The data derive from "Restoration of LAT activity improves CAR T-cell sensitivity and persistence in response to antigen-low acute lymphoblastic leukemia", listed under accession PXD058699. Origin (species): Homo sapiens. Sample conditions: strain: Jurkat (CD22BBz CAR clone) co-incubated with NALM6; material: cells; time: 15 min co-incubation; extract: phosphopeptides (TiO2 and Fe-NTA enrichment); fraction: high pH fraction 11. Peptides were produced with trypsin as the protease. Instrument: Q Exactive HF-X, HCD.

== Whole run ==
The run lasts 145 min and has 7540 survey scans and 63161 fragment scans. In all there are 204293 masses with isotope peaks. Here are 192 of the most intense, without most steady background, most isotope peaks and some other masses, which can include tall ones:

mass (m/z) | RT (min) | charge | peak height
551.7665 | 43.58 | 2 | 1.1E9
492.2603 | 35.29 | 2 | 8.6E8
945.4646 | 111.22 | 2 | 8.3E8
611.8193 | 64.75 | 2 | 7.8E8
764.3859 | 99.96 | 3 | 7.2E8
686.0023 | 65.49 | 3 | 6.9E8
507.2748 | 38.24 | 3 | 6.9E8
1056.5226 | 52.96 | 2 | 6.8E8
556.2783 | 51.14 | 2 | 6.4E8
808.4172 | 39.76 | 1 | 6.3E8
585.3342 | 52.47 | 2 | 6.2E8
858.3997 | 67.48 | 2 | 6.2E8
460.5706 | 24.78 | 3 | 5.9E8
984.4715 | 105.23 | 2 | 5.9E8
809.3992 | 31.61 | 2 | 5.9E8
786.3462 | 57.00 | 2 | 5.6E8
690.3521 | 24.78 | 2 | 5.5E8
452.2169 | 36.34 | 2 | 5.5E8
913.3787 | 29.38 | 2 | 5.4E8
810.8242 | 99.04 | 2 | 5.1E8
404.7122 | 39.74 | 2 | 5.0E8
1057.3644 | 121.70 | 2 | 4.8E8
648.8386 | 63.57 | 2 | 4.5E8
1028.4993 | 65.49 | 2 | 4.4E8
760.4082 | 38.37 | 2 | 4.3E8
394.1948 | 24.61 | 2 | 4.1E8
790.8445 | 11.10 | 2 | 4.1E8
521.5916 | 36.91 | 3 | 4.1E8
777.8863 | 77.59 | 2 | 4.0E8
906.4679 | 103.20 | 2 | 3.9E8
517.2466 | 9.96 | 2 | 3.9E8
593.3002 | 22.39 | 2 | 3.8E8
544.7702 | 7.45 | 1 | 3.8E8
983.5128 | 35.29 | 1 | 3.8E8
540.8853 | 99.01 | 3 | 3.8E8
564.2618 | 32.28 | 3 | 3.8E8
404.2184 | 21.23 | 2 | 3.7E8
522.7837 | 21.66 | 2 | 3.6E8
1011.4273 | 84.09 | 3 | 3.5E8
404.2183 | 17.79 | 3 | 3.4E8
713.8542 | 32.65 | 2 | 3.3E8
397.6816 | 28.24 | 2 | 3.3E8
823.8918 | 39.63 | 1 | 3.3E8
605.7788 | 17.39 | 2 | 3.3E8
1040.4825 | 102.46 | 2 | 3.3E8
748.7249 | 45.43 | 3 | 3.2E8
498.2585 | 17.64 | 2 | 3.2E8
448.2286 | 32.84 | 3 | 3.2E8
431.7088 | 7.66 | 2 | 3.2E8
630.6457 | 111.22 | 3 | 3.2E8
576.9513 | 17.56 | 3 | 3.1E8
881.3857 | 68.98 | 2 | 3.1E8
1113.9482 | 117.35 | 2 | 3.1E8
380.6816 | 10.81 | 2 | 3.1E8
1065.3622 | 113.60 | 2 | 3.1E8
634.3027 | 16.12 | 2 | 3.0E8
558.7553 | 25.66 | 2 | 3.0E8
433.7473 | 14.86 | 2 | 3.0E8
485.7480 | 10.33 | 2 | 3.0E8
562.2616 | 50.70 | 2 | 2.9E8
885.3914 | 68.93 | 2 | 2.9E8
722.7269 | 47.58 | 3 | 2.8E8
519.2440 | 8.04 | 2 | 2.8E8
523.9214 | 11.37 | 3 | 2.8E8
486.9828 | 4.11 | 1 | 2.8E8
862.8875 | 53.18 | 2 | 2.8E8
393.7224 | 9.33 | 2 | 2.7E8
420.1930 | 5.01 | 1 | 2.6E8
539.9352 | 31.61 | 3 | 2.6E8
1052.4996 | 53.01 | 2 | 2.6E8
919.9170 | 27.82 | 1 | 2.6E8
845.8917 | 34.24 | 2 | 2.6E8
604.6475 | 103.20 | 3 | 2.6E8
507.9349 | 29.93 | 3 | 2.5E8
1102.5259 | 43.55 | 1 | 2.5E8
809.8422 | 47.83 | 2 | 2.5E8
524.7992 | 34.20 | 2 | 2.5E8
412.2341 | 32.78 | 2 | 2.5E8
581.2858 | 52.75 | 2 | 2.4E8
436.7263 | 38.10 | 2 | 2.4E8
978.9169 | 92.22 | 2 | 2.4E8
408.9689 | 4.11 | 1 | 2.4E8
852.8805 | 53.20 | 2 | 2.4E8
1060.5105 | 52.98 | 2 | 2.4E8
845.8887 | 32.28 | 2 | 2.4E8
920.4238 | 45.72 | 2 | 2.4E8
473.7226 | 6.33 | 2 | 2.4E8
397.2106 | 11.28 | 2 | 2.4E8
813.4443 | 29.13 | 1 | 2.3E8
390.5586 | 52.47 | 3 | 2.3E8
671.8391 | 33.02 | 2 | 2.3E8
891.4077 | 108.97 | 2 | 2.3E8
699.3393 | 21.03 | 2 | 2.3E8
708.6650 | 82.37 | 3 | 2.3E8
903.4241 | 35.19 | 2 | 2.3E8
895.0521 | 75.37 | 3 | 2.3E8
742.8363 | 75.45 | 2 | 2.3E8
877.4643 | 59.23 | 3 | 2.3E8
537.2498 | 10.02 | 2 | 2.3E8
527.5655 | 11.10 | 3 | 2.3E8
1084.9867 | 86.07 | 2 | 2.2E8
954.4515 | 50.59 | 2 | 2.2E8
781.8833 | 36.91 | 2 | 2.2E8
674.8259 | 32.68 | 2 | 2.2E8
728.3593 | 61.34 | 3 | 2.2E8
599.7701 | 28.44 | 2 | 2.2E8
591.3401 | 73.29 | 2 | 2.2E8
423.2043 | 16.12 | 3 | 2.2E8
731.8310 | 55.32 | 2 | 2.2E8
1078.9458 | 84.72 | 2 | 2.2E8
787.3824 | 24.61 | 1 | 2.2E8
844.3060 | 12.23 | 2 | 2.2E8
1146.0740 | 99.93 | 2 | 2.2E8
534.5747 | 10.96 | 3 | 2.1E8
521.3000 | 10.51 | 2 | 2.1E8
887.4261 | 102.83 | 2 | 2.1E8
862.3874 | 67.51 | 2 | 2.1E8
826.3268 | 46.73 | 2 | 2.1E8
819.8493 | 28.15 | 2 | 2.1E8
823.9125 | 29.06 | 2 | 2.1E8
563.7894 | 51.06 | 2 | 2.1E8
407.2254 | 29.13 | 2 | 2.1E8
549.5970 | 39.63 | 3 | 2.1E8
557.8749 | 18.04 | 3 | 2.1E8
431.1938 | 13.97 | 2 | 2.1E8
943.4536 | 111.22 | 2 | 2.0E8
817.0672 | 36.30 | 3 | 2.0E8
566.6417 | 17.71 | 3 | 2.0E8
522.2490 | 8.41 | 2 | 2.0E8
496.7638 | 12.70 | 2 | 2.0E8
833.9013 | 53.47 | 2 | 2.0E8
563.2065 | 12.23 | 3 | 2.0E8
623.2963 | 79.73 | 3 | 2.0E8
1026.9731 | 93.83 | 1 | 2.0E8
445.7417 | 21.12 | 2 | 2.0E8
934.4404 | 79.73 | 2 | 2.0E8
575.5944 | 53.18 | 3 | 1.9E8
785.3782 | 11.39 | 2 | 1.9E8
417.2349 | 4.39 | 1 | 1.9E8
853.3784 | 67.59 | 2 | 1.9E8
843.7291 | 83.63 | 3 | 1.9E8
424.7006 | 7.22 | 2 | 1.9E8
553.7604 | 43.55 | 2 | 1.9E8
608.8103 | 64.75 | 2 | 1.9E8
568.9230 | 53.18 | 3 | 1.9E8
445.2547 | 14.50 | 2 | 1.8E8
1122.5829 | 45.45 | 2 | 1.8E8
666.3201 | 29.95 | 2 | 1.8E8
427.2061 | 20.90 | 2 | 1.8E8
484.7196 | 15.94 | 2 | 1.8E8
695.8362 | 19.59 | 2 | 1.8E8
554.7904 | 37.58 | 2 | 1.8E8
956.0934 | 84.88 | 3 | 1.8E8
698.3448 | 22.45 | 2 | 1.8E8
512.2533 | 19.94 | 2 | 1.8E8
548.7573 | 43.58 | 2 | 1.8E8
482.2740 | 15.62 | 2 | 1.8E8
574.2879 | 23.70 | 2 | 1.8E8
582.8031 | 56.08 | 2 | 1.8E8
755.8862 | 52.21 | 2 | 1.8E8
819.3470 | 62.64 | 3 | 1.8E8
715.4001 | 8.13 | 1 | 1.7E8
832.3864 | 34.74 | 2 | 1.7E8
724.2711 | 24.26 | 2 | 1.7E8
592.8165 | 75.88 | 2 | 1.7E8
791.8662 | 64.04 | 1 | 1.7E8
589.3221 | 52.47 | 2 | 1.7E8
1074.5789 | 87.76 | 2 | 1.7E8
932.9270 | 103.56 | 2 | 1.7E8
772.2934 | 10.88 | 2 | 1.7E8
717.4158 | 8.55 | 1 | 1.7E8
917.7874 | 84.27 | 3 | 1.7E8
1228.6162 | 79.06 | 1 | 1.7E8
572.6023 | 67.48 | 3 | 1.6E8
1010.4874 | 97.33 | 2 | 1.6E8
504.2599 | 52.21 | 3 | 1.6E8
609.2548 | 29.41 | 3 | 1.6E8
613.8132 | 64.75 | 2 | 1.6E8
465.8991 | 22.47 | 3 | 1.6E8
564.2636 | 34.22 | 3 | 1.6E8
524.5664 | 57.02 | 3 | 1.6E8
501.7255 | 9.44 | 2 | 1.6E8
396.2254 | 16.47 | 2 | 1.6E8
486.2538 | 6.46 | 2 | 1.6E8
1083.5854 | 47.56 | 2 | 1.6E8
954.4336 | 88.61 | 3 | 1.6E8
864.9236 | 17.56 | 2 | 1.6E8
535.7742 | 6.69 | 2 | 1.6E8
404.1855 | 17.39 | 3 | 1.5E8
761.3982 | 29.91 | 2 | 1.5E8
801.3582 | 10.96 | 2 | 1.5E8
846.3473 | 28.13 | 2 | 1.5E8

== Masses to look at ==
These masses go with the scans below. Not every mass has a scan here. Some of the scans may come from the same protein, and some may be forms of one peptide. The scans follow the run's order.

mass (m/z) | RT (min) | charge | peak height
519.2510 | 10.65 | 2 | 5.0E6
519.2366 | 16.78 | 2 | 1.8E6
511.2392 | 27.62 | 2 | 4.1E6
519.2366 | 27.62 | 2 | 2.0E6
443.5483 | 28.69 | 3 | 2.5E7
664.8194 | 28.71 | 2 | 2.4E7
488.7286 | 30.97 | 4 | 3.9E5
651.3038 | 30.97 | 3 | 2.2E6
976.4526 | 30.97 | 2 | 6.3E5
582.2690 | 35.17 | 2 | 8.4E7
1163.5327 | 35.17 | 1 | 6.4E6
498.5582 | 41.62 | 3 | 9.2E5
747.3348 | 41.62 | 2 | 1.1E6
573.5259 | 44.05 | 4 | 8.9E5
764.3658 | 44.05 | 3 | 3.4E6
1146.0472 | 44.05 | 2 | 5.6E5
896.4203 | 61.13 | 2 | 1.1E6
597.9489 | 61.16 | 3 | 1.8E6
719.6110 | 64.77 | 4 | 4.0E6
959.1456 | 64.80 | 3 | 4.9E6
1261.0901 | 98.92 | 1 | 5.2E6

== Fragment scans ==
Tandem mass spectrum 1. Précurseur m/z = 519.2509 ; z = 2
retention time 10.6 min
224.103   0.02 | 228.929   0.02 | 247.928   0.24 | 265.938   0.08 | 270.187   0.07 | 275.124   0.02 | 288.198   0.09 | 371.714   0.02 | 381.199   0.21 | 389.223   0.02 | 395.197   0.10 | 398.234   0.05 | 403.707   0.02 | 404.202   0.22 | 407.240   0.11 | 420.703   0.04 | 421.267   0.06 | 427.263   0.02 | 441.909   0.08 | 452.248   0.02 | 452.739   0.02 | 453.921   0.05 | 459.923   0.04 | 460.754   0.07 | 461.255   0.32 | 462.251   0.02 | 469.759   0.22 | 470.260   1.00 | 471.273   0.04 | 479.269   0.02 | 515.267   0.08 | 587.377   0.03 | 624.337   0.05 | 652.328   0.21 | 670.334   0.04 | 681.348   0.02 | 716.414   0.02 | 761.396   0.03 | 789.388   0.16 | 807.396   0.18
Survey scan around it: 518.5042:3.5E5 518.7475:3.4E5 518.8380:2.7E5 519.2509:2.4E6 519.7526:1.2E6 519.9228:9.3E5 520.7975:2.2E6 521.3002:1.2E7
Matched peaks: y_2 (288.198), y_4 (587.377), y_5 (716.414), y_6 2+ (407.240), y_2-H2O (270.187), y_6-H2O 2+ (398.234), b_3-H3PO4 (224.103), b_5-H3PO4 (515.267), b_6-H3PO4 (652.328), b_7-H3PO4 (789.388), b_7-H3PO4 2+ (395.197), p-H3PO4 2+ (470.260), int. HH (275.124), int. PER(+6.02) (389.223)
What it could be:
1. GS(+79.97)PER(+6.02)HHK(+4.03) (firm)

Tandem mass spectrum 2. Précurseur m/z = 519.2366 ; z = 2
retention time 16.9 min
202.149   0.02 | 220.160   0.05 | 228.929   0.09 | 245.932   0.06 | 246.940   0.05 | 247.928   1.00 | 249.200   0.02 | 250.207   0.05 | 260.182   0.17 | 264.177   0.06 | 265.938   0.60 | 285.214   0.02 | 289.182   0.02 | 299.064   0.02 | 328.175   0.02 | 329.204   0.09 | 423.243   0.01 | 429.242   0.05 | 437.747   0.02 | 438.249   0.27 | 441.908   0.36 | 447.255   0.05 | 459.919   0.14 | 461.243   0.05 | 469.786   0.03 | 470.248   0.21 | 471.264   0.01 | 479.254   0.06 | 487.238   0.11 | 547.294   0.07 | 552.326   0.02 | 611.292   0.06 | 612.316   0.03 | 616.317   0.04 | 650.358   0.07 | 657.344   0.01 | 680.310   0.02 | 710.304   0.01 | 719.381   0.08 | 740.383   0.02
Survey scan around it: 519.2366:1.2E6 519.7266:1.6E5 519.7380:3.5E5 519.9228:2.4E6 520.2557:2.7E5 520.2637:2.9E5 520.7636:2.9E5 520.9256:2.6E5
Matched peaks: y_2 (328.175), y_5 (611.292), b_2 (260.182), b_6 (710.304), y_2-CH4SO (264.177), y_5-CH4SO (547.294), y_6-H3PO4 (680.310), b_3-H3PO4 (329.204), b_6-H3PO4 (612.316), p-H3PO4 2+ (470.248), p-CH4SO 2+ (487.238)
What it could be:
1. R(+6.02)PS(+79.97)PGEM(+15.99)R(+6.02) (tentative)

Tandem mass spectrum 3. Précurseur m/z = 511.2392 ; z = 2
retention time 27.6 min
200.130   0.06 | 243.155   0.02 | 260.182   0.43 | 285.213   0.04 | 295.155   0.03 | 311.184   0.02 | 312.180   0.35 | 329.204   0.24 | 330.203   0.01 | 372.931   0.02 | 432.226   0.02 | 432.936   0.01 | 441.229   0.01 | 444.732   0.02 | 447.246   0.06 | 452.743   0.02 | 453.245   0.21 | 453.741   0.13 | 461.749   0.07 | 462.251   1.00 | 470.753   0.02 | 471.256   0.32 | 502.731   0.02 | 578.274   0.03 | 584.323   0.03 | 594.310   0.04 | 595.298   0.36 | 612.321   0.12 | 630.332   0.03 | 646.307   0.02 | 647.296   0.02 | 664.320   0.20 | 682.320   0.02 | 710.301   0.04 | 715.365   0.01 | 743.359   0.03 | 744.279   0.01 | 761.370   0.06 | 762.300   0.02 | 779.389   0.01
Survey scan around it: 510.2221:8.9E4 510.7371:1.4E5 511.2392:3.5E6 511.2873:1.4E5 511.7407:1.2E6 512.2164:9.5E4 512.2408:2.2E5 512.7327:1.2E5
Matched peaks: y_2 (312.180), y_3 (441.229), y_5 (595.298), y_6 (762.300), b_2 (260.182), b_6 (710.301), y_2-NH3 (295.155), y_5-NH3 (578.274), y_6-H3PO4 (664.320), y_6-H2O (744.279), y_7-H3PO4 (761.370), b_2-NH3 (243.155), b_3-H3PO4 (329.204), b_6-H3PO4 (612.321), b_7-H3PO4 (743.359), p-H3PO4 2+ (462.251), p-NH3 2+ (502.731)
What it could be:
1. R(+6.02)PS(+79.97)PGEMR(+6.02) (firm)

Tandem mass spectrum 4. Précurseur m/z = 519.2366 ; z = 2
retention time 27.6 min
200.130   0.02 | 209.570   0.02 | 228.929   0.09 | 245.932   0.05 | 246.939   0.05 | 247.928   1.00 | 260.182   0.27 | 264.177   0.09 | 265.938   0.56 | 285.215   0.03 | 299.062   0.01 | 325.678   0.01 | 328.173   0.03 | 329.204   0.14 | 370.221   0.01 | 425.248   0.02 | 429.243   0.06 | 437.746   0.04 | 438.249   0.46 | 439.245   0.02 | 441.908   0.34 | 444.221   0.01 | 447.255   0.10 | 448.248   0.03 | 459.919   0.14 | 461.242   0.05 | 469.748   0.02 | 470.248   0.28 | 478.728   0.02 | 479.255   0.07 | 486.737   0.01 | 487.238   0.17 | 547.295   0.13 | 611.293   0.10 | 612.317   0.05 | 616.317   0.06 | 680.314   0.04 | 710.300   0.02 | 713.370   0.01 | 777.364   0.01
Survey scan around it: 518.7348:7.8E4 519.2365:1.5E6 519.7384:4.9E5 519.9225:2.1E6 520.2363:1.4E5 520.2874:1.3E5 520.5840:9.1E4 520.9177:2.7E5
Compared with scan 3, this peptide measures about 15.99 Da heavier. The peaks in common include that scan's b_2 and b_6. Moved by the same mass: that scan's y_2 to 328.173, y_5 to 611.293.
Matched peaks: y_2 (328.173), y_5 (611.293), b_2 (260.182), b_6 (710.300), y_2-CH4SO (264.177), y_5-CH4SO (547.295), y_6-H3PO4 (680.314), y_7-H3PO4 (777.364), b_3-H3PO4 (329.204), b_6-H3PO4 (612.317), p-H3PO4 2+ (470.248), p-CH4SO 2+ (487.238)
What it could be:
1. R(+6.02)PS(+79.97)PGEM(+15.99)R(+6.02) (firm)

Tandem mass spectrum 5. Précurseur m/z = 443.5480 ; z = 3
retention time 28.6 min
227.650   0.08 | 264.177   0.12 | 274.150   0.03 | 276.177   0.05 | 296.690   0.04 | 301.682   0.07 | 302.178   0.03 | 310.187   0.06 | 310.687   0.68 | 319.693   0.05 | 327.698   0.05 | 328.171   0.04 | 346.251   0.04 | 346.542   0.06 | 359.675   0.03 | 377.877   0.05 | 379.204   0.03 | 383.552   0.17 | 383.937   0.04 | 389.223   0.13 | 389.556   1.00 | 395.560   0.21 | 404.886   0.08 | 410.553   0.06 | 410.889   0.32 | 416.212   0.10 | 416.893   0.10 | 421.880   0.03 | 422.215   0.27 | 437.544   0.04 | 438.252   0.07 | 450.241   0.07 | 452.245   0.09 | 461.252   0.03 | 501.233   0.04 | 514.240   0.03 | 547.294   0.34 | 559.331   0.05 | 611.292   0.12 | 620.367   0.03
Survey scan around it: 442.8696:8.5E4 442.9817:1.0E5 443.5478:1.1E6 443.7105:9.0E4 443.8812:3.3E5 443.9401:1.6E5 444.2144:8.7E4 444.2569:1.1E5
Matched peaks: y_4 (514.240), y_5 (611.292), b_3 2+ (227.650), b_4 2+ (276.177), b_5 2+ (359.675), b_8 2+ (501.233), y_4-CH4SO (450.241), y_5-CH4SO (547.294), b_5-H3PO4 (620.367), b_5-H3PO4 2+ (310.687), b_8-H3PO4 2+ (452.245), a_2 (264.177), p-H3PO4 3+ (410.889), p-CH4SO 3+ (422.215), p-H2O 3+ (437.544)
What it could be:
1. ER(+6.02)R(+6.02)PS(+79.97)PGEM(+15.99)R(+6.02) (firm)

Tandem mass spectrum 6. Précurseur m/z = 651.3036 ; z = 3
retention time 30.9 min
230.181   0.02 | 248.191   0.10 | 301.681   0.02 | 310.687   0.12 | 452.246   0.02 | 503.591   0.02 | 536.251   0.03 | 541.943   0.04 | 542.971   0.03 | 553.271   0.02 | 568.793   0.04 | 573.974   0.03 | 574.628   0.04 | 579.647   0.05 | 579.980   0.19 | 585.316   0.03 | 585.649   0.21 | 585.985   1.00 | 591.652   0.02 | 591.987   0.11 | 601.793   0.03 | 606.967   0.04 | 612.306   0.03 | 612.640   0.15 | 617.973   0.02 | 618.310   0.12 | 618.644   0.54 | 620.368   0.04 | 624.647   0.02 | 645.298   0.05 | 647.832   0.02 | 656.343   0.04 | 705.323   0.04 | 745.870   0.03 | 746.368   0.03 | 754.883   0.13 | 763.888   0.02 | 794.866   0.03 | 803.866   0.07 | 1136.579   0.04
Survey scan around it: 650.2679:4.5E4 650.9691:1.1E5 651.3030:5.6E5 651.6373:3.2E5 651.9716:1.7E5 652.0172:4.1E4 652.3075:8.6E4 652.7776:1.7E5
Matched peaks: y_2 (248.191), b_11 2+ (705.323), y_2-H2O (230.181), y_10-H3PO4 (1136.579), y_10-H3PO4 2+ (568.793), b_5-H3PO4 (620.368), b_5-H3PO4 2+ (310.687), b_8-H3PO4 2+ (452.246), b_11-H3PO4 2+ (656.343), b_13-H3PO4 2+ (803.866), p-H3PO4 3+ (618.644), p-H2O 3+ (645.298)
What it could be:
1. ER(+6.02)R(+6.02)PS(+79.97)PGEMR(+6.02)DQS(+79.97)PK(+4.03) (good)

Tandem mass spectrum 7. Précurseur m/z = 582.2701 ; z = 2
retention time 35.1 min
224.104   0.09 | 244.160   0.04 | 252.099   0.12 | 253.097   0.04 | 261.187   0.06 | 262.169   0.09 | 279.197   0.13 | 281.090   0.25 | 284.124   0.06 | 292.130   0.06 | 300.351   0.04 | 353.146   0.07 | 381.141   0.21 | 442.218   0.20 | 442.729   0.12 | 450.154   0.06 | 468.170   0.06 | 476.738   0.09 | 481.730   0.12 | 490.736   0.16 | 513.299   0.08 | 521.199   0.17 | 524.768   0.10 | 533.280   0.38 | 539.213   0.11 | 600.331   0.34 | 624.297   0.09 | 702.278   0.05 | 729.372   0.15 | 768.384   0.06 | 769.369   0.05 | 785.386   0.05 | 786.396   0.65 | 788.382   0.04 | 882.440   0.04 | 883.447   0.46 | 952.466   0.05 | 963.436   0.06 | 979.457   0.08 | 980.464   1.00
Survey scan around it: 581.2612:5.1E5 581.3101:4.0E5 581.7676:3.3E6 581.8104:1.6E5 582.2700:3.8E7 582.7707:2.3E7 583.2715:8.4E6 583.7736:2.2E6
Matched peaks: y_2 (279.197), y_4 (513.299), y_5 (600.331), y_6 (729.372), y_7 (786.396), y_8 (883.447), b_2 (281.090), y_2-H2O (261.187), y_2-NH3 (262.169), y_7-H2O (768.384), y_7-NH3 (769.369), y_9-H3PO4 (952.466), y_9-H3PO4 2+ (476.738), b_7-H3PO4 (624.297), a_2 (253.097), p-H3PO4 2+ (533.280), int. PGE (284.124), int. YQ (292.130)
What it could be:
1. LS(+79.97)PGESAYQK(+4.03) (firm)

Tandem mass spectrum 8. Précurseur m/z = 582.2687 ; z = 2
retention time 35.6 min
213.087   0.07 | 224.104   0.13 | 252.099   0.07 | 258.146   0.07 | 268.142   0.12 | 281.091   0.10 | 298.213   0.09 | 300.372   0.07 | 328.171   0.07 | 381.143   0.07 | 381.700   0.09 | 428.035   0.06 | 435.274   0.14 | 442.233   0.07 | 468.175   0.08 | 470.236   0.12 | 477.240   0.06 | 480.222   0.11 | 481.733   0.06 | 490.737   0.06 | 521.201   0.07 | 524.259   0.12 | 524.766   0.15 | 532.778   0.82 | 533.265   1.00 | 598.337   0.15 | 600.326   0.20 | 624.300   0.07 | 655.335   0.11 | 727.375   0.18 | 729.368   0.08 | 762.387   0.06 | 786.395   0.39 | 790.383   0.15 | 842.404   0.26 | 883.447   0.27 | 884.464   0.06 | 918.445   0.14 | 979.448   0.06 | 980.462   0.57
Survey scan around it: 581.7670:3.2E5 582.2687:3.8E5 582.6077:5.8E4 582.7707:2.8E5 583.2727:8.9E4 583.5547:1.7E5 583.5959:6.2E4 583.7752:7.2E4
Same precursor as scan 7. Shared peaks include that scan's b_2, y_5, y_6, y_7 and y_8.
Matched peaks: y_5 (600.326), y_6 (729.368), y_7 (786.395), y_8 (883.447), y_8 2+ (442.233), b_2 (281.091), b_7-H3PO4 (624.300)
What it could be:
1. LS(+79.97)PGESAYQK(+4.03) (firm)

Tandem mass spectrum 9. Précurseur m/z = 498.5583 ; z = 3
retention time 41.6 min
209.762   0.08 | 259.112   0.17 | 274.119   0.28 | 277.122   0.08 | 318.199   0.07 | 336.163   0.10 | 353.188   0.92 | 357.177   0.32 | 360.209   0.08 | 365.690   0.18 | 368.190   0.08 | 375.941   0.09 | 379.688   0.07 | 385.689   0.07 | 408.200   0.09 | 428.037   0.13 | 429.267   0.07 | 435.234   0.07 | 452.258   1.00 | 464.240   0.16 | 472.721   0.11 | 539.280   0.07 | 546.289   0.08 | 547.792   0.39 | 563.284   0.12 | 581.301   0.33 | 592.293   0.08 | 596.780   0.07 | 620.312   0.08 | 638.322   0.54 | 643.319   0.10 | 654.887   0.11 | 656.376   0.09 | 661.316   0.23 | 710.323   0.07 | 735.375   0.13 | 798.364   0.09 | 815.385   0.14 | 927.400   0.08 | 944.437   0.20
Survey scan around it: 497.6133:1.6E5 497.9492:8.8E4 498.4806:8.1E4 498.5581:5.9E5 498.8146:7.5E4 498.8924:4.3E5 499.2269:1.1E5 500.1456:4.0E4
Matched peaks: y_3 (353.188), y_4 (452.258), y_5 (581.301), y_6 (638.322), y_7 (735.375), y_7 2+ (368.190), y_10 2+ (596.780), b_3 (464.240), b_4 (592.293), y_3-NH3 (336.163), y_4-NH3 (435.234), y_5-H2O (563.284), y_6-H2O (620.312), y_10-H3PO4 2+ (547.792), b_5-H3PO4 (661.316), b_6-H3PO4 2+ (379.688), b_7-H3PO4 (815.385), b_7-H3PO4 2+ (408.200), b_8-H3PO4 (944.437), b_8-H3PO4 2+ (472.721), a_2 (274.119)
What it could be:
1. DWR(+6.02)QS(+79.97)PGEVGDR(+6.02) (firm)

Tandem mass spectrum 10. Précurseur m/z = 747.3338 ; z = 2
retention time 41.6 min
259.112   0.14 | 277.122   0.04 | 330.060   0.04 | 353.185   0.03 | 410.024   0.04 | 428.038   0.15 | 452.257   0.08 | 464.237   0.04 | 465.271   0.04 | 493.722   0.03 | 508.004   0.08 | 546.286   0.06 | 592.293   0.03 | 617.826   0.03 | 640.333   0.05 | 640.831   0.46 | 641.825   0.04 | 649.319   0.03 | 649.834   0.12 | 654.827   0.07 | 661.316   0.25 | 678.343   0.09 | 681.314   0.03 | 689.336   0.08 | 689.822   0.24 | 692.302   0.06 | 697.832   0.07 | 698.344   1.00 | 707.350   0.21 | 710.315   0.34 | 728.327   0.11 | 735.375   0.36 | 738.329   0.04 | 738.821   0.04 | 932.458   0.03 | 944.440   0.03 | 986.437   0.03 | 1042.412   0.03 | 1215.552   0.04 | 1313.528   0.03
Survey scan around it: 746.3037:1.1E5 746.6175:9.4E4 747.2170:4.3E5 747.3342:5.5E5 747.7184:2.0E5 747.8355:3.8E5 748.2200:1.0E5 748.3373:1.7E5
The same neutral mass as scan 9, in a different charge state and at about the same time. Shared peaks include that scan's b_3, b_4, y_3, y_4 and y_7.
Matched peaks: y_3 (353.185), y_4 (452.257), y_7 (735.375), y_11 2+ (689.822), b_3 (464.237), b_4 (592.293), b_8 (1042.412), b_11 (1313.528), y_9-H3PO4 (932.458), y_11-H3PO4 2+ (640.831), b_5-H3PO4 (661.316), b_8-H3PO4 (944.440), b_11-H3PO4 (1215.552), p-H3PO4 2+ (698.344), p-H2O 2+ (738.329), p-NH3 2+ (738.821)
What it could be:
1. DWR(+6.02)QS(+79.97)PGEVGDR(+6.02) (firm)

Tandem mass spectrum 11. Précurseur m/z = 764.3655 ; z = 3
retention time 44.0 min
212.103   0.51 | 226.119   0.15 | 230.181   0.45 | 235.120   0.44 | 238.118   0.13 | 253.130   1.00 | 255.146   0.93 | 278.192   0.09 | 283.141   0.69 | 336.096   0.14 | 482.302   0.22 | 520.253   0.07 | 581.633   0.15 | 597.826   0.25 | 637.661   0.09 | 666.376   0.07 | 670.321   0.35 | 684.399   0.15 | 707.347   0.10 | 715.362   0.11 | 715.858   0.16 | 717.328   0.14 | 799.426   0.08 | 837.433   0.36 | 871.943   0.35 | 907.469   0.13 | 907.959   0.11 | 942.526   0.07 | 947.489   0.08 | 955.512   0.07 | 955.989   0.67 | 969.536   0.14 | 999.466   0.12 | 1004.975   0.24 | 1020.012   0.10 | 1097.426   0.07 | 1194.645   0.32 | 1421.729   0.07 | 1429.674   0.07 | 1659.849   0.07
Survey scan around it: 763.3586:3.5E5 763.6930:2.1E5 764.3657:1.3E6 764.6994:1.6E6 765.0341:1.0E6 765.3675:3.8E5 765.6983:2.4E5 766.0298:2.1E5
Matched peaks: y_2 (253.130), y_4 (482.302), y_6 (684.399), y_7 (799.426), y_9 (969.536), y_11 (1194.645), y_11 2+ (597.826), y_16 2+ (837.433), y_19 2+ (1004.975), b_3 (212.103), b_4 (283.141), y_2-H2O (235.120), y_17-H3PO4 2+ (871.943), y_18-H3PO4 2+ (907.469), y_19-H3PO4 2+ (955.989), y_21-H3PO4 2+ (1020.012), b_7-H3PO4 (520.253), b_12-H3PO4 (999.466), a_4 (255.146), int. PQ (226.119), int. PK(+4.03) (230.181), int. PAS(+79.97) (336.096)
What it could be:
1. GPGAPAS(+79.97)PSASHPQGLDTTPK(+4.03)PH (firm)

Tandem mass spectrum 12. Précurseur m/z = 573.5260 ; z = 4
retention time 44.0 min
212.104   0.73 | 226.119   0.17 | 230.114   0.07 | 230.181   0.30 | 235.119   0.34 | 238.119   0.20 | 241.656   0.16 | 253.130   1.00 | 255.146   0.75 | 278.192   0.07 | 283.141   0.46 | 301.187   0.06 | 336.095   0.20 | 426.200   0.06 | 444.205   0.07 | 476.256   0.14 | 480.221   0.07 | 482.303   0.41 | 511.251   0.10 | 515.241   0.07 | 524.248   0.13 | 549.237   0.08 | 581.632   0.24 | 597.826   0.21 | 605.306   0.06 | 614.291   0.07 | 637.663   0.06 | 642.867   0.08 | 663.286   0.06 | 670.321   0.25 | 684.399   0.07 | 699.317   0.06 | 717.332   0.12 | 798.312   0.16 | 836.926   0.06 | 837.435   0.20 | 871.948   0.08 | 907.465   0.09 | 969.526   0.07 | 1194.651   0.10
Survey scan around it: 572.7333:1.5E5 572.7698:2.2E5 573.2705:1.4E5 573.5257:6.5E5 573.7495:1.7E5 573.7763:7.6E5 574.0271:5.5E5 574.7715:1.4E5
The same neutral mass as scan 11, in a different charge state and at about the same time. The peaks in common include scan 11's b_4, y_2, y_4, y_6, y_9, y_11, y_11 2+ and y_16 2+.
Matched peaks: y_2 (253.130), y_4 (482.303), y_4 2+ (241.656), y_6 (684.399), y_9 (969.526), y_11 (1194.651), y_11 2+ (597.826), y_16 2+ (837.435), y_17 3+ (614.291), y_19 3+ (670.321), b_3 (212.104), b_4 (283.141), y_2-H2O (235.119), y_17-H3PO4 2+ (871.948), y_18-H3PO4 2+ (907.465), a_4 (255.146), int. PQ (226.119), int. PK(+4.03) (230.181), int. PAS(+79.97) (336.095), int. PSASH (480.221), int. PQGLD (511.251)
What it could be:
1. GPGAPAS(+79.97)PSASHPQGLDTTPK(+4.03)PH (good)

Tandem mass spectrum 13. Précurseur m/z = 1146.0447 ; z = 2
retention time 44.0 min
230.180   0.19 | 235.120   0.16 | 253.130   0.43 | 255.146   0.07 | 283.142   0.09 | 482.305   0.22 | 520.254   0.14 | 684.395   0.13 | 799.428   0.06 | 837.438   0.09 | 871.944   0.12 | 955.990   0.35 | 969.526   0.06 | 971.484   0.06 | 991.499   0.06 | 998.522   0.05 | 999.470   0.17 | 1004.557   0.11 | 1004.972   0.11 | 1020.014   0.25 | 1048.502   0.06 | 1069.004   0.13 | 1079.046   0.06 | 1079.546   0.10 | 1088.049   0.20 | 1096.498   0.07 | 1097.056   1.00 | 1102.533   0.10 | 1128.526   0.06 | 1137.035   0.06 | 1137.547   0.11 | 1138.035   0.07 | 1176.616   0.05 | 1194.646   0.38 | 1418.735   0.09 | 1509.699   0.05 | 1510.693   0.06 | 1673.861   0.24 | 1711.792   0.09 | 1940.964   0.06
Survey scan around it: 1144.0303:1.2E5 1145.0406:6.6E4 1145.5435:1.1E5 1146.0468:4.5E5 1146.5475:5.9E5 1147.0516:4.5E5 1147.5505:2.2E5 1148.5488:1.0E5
The same neutral mass as scan 12, in a different charge state and at about the same time. Shared peaks include scan 12's b_4, y_2, y_4, y_6, y_9, y_11 and y_16 2+.
Matched peaks: y_2 (253.130), y_4 (482.305), y_6 (684.395), y_7 (799.428), y_9 (969.526), y_11 (1194.646), y_13 (1418.735), y_16 (1673.861), y_16 2+ (837.438), y_19 2+ (1004.972), y_21 2+ (1069.004), b_4 (283.142), y_2-H2O (235.120), y_17-H3PO4 2+ (871.944), y_19-H3PO4 2+ (955.990), y_20-H3PO4 2+ (991.499), y_21-H3PO4 2+ (1020.014), b_7-H3PO4 (520.254), b_12-H3PO4 (999.470), b_17-H3PO4 (1509.699), b_19-H3PO4 (1711.792), b_21-H3PO4 (1940.964), a_4 (255.146), p-H3PO4 2+ (1097.056), p-H2O 2+ (1137.035), int. PK(+4.03) (230.180), b_17-H3PO4 M+1 (1510.693)
What it could be:
1. GPGAPAS(+79.97)PSASHPQGLDTTPK(+4.03)PH (firm)

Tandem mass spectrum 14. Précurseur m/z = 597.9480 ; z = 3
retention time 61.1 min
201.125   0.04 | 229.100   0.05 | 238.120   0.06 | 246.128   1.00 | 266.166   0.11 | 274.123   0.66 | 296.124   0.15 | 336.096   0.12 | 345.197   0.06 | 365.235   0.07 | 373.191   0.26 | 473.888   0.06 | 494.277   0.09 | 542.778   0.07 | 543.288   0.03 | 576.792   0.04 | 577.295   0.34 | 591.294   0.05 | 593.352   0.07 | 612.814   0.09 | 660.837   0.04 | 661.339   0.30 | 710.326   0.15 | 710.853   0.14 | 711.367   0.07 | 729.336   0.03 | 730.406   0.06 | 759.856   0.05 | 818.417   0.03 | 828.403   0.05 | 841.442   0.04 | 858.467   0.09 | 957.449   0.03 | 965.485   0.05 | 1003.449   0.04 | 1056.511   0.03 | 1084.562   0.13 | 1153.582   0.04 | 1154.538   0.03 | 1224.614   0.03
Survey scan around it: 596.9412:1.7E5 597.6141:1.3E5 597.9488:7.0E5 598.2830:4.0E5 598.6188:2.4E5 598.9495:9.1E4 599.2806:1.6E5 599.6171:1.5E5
Matched peaks: y_2 (266.166), y_3 (365.235), y_4 (494.277), y_5 (593.352), y_6 (730.406), y_7 (858.467), y_9 (1084.562), y_9 2+ (542.778), y_12 2+ (710.326), y_12 3+ (473.888), y_13 2+ (759.856), b_2 (274.123), b_3 (373.191), y_7-NH3 (841.442), y_10-H3PO4 (1153.582), y_10-H3PO4 2+ (577.295), y_11-H3PO4 (1224.614), y_11-H3PO4 2+ (612.814), y_12-H3PO4 2+ (661.339), a_2 (246.128), a_3 (345.197), int. PAS(+79.97) (336.096), int. PEQHV (591.294)
What it could be:
1. C(+57.02)LVPAS(+79.97)PEQHVEVDK(+4.03) (firm)

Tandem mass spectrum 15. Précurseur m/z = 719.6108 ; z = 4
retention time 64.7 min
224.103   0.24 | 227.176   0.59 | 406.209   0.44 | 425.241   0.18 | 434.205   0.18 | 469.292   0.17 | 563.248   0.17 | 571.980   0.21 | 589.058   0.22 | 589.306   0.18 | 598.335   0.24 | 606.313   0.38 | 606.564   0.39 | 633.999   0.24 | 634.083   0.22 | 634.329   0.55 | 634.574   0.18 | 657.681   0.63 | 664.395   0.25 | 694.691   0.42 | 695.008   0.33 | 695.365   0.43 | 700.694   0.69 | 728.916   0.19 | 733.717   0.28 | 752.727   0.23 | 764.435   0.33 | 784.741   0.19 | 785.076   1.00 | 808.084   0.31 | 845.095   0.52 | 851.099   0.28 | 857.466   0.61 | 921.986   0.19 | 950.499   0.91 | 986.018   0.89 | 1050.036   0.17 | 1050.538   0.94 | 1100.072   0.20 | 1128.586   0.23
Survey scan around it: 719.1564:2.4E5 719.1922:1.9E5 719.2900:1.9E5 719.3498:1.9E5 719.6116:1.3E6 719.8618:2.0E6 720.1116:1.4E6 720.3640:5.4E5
Matched peaks: y_9 2+ (469.292), y_11 2+ (598.335), y_12 2+ (664.395), y_13 2+ (728.916), y_14 2+ (764.435), y_16 2+ (857.466), y_16 3+ (571.980), y_17 2+ (921.986), y_18 2+ (950.499), y_18 3+ (633.999), y_19 2+ (986.018), y_19 3+ (657.681), y_20 2+ (1050.538), y_20 3+ (700.694), y_21 2+ (1100.072), y_21 3+ (733.717), y_22 2+ (1128.586), y_22 3+ (752.727), y_23 3+ (785.076), b_2 (227.176), b_4-H3PO4 (425.241)
What it could be:
1. LLES(+79.97)PGVEAGEGEAEK(+4.03)EEAGAQGR(+6.02)PLR(+6.02) (firm)

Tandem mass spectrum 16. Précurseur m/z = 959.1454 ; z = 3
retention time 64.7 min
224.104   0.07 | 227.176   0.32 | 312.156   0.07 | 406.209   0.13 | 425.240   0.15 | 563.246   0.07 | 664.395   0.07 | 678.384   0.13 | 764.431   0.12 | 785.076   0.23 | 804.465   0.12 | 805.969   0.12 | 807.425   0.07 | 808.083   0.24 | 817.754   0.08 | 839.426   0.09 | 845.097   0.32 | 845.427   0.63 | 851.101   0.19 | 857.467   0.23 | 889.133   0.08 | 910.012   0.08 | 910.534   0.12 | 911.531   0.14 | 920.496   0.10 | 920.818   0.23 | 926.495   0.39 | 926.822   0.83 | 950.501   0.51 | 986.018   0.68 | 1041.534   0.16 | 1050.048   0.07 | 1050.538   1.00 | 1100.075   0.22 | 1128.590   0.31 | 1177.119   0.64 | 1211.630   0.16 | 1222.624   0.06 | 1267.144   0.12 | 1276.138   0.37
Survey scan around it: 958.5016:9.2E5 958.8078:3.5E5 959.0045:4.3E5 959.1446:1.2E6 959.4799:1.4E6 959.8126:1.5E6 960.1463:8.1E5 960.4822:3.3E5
Same neutral mass as scan 15, in a different charge state and at about the same time. The peaks in common include that scan's y_12 2+, y_14 2+, y_16 2+, y_18 2+, y_19 2+, y_20 2+, y_21 2+ and y_22 2+.
Matched peaks: y_12 2+ (664.395), y_14 2+ (764.431), y_16 2+ (857.467), y_18 2+ (950.501), y_19 2+ (986.018), y_20 2+ (1050.538), y_21 2+ (1100.075), y_22 2+ (1128.590), y_23 2+ (1177.119), b_2 (227.176), y_20-H2O 2+ (1041.534), y_24-H3PO4 2+ (1211.630), y_25-H3PO4 2+ (1276.138), b_4-H3PO4 (425.240), b_7-H3PO4 (678.384), b_8-H3PO4 (807.425), p-H3PO4 3+ (926.495), p-H3PO4 3+ M+1 (926.822)
What it could be:
1. LLES(+79.97)PGVEAGEGEAEK(+4.03)EEAGAQGR(+6.02)PLR(+6.02) (good)

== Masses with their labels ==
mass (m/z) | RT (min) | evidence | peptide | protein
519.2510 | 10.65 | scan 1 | GS(+79.97)PER(+6.02)HHK(+4.03) | PPP1R18
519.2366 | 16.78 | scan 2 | R(+6.02)PS(+79.97)PGEM(+15.99)R(+6.02) (only a guess) | PPP1R18, if the peptide is right
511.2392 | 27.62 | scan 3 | R(+6.02)PS(+79.97)PGEMR(+6.02) | PPP1R18
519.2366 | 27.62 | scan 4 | R(+6.02)PS(+79.97)PGEM(+15.99)R(+6.02) | PPP1R18
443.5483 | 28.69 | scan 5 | ER(+6.02)R(+6.02)PS(+79.97)PGEM(+15.99)R(+6.02) | PPP1R18
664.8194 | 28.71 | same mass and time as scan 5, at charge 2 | ER(+6.02)R(+6.02)PS(+79.97)PGEM(+15.99)R(+6.02) | PPP1R18
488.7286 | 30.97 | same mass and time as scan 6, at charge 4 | ER(+6.02)R(+6.02)PS(+79.97)PGEMR(+6.02)DQS(+79.97)PK(+4.03) | PPP1R18
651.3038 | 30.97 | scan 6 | ER(+6.02)R(+6.02)PS(+79.97)PGEMR(+6.02)DQS(+79.97)PK(+4.03) | PPP1R18
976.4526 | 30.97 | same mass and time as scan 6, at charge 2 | ER(+6.02)R(+6.02)PS(+79.97)PGEMR(+6.02)DQS(+79.97)PK(+4.03) | PPP1R18
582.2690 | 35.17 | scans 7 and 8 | LS(+79.97)PGESAYQK(+4.03) | PPP1R18
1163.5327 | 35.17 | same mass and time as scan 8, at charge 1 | LS(+79.97)PGESAYQK(+4.03) | PPP1R18
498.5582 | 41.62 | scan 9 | DWR(+6.02)QS(+79.97)PGEVGDR(+6.02) | PPP1R18
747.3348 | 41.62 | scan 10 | DWR(+6.02)QS(+79.97)PGEVGDR(+6.02) | PPP1R18
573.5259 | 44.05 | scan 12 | GPGAPAS(+79.97)PSASHPQGLDTTPK(+4.03)PH | ARHGAP4
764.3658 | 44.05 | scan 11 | GPGAPAS(+79.97)PSASHPQGLDTTPK(+4.03)PH | ARHGAP4
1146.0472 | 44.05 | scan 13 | GPGAPAS(+79.97)PSASHPQGLDTTPK(+4.03)PH | ARHGAP4
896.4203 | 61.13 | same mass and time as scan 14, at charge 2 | C(+57.02)LVPAS(+79.97)PEQHVEVDK(+4.03) | ARHGAP4
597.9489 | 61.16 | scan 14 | C(+57.02)LVPAS(+79.97)PEQHVEVDK(+4.03) | ARHGAP4
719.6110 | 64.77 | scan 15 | LLES(+79.97)PGVEAGEGEAEK(+4.03)EEAGAQGR(+6.02)PLR(+6.02) | PPP1R18
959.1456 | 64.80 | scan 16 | LLES(+79.97)PGVEAGEGEAEK(+4.03)EEAGAQGR(+6.02)PLR(+6.02) | PPP1R18
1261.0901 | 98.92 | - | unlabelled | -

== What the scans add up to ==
- Scans 1, 3, 4, 5, 6, 7, 8, 9, 10, 15 and 16: 7 peptides of Phostensin (PPP1R18, Q6NYC8). These scans cover residues 121-135, 171-182, 223-232, 365-391 and 529-536 of its 613 residues. Scan 2 may belong here too.
- Scans 11, 12, 13 and 14: 2 peptides of Rho GTPase-activating protein 4 (ARHGAP4, P98171). These scans cover residues 855-869 and 924-946 of its 946 residues.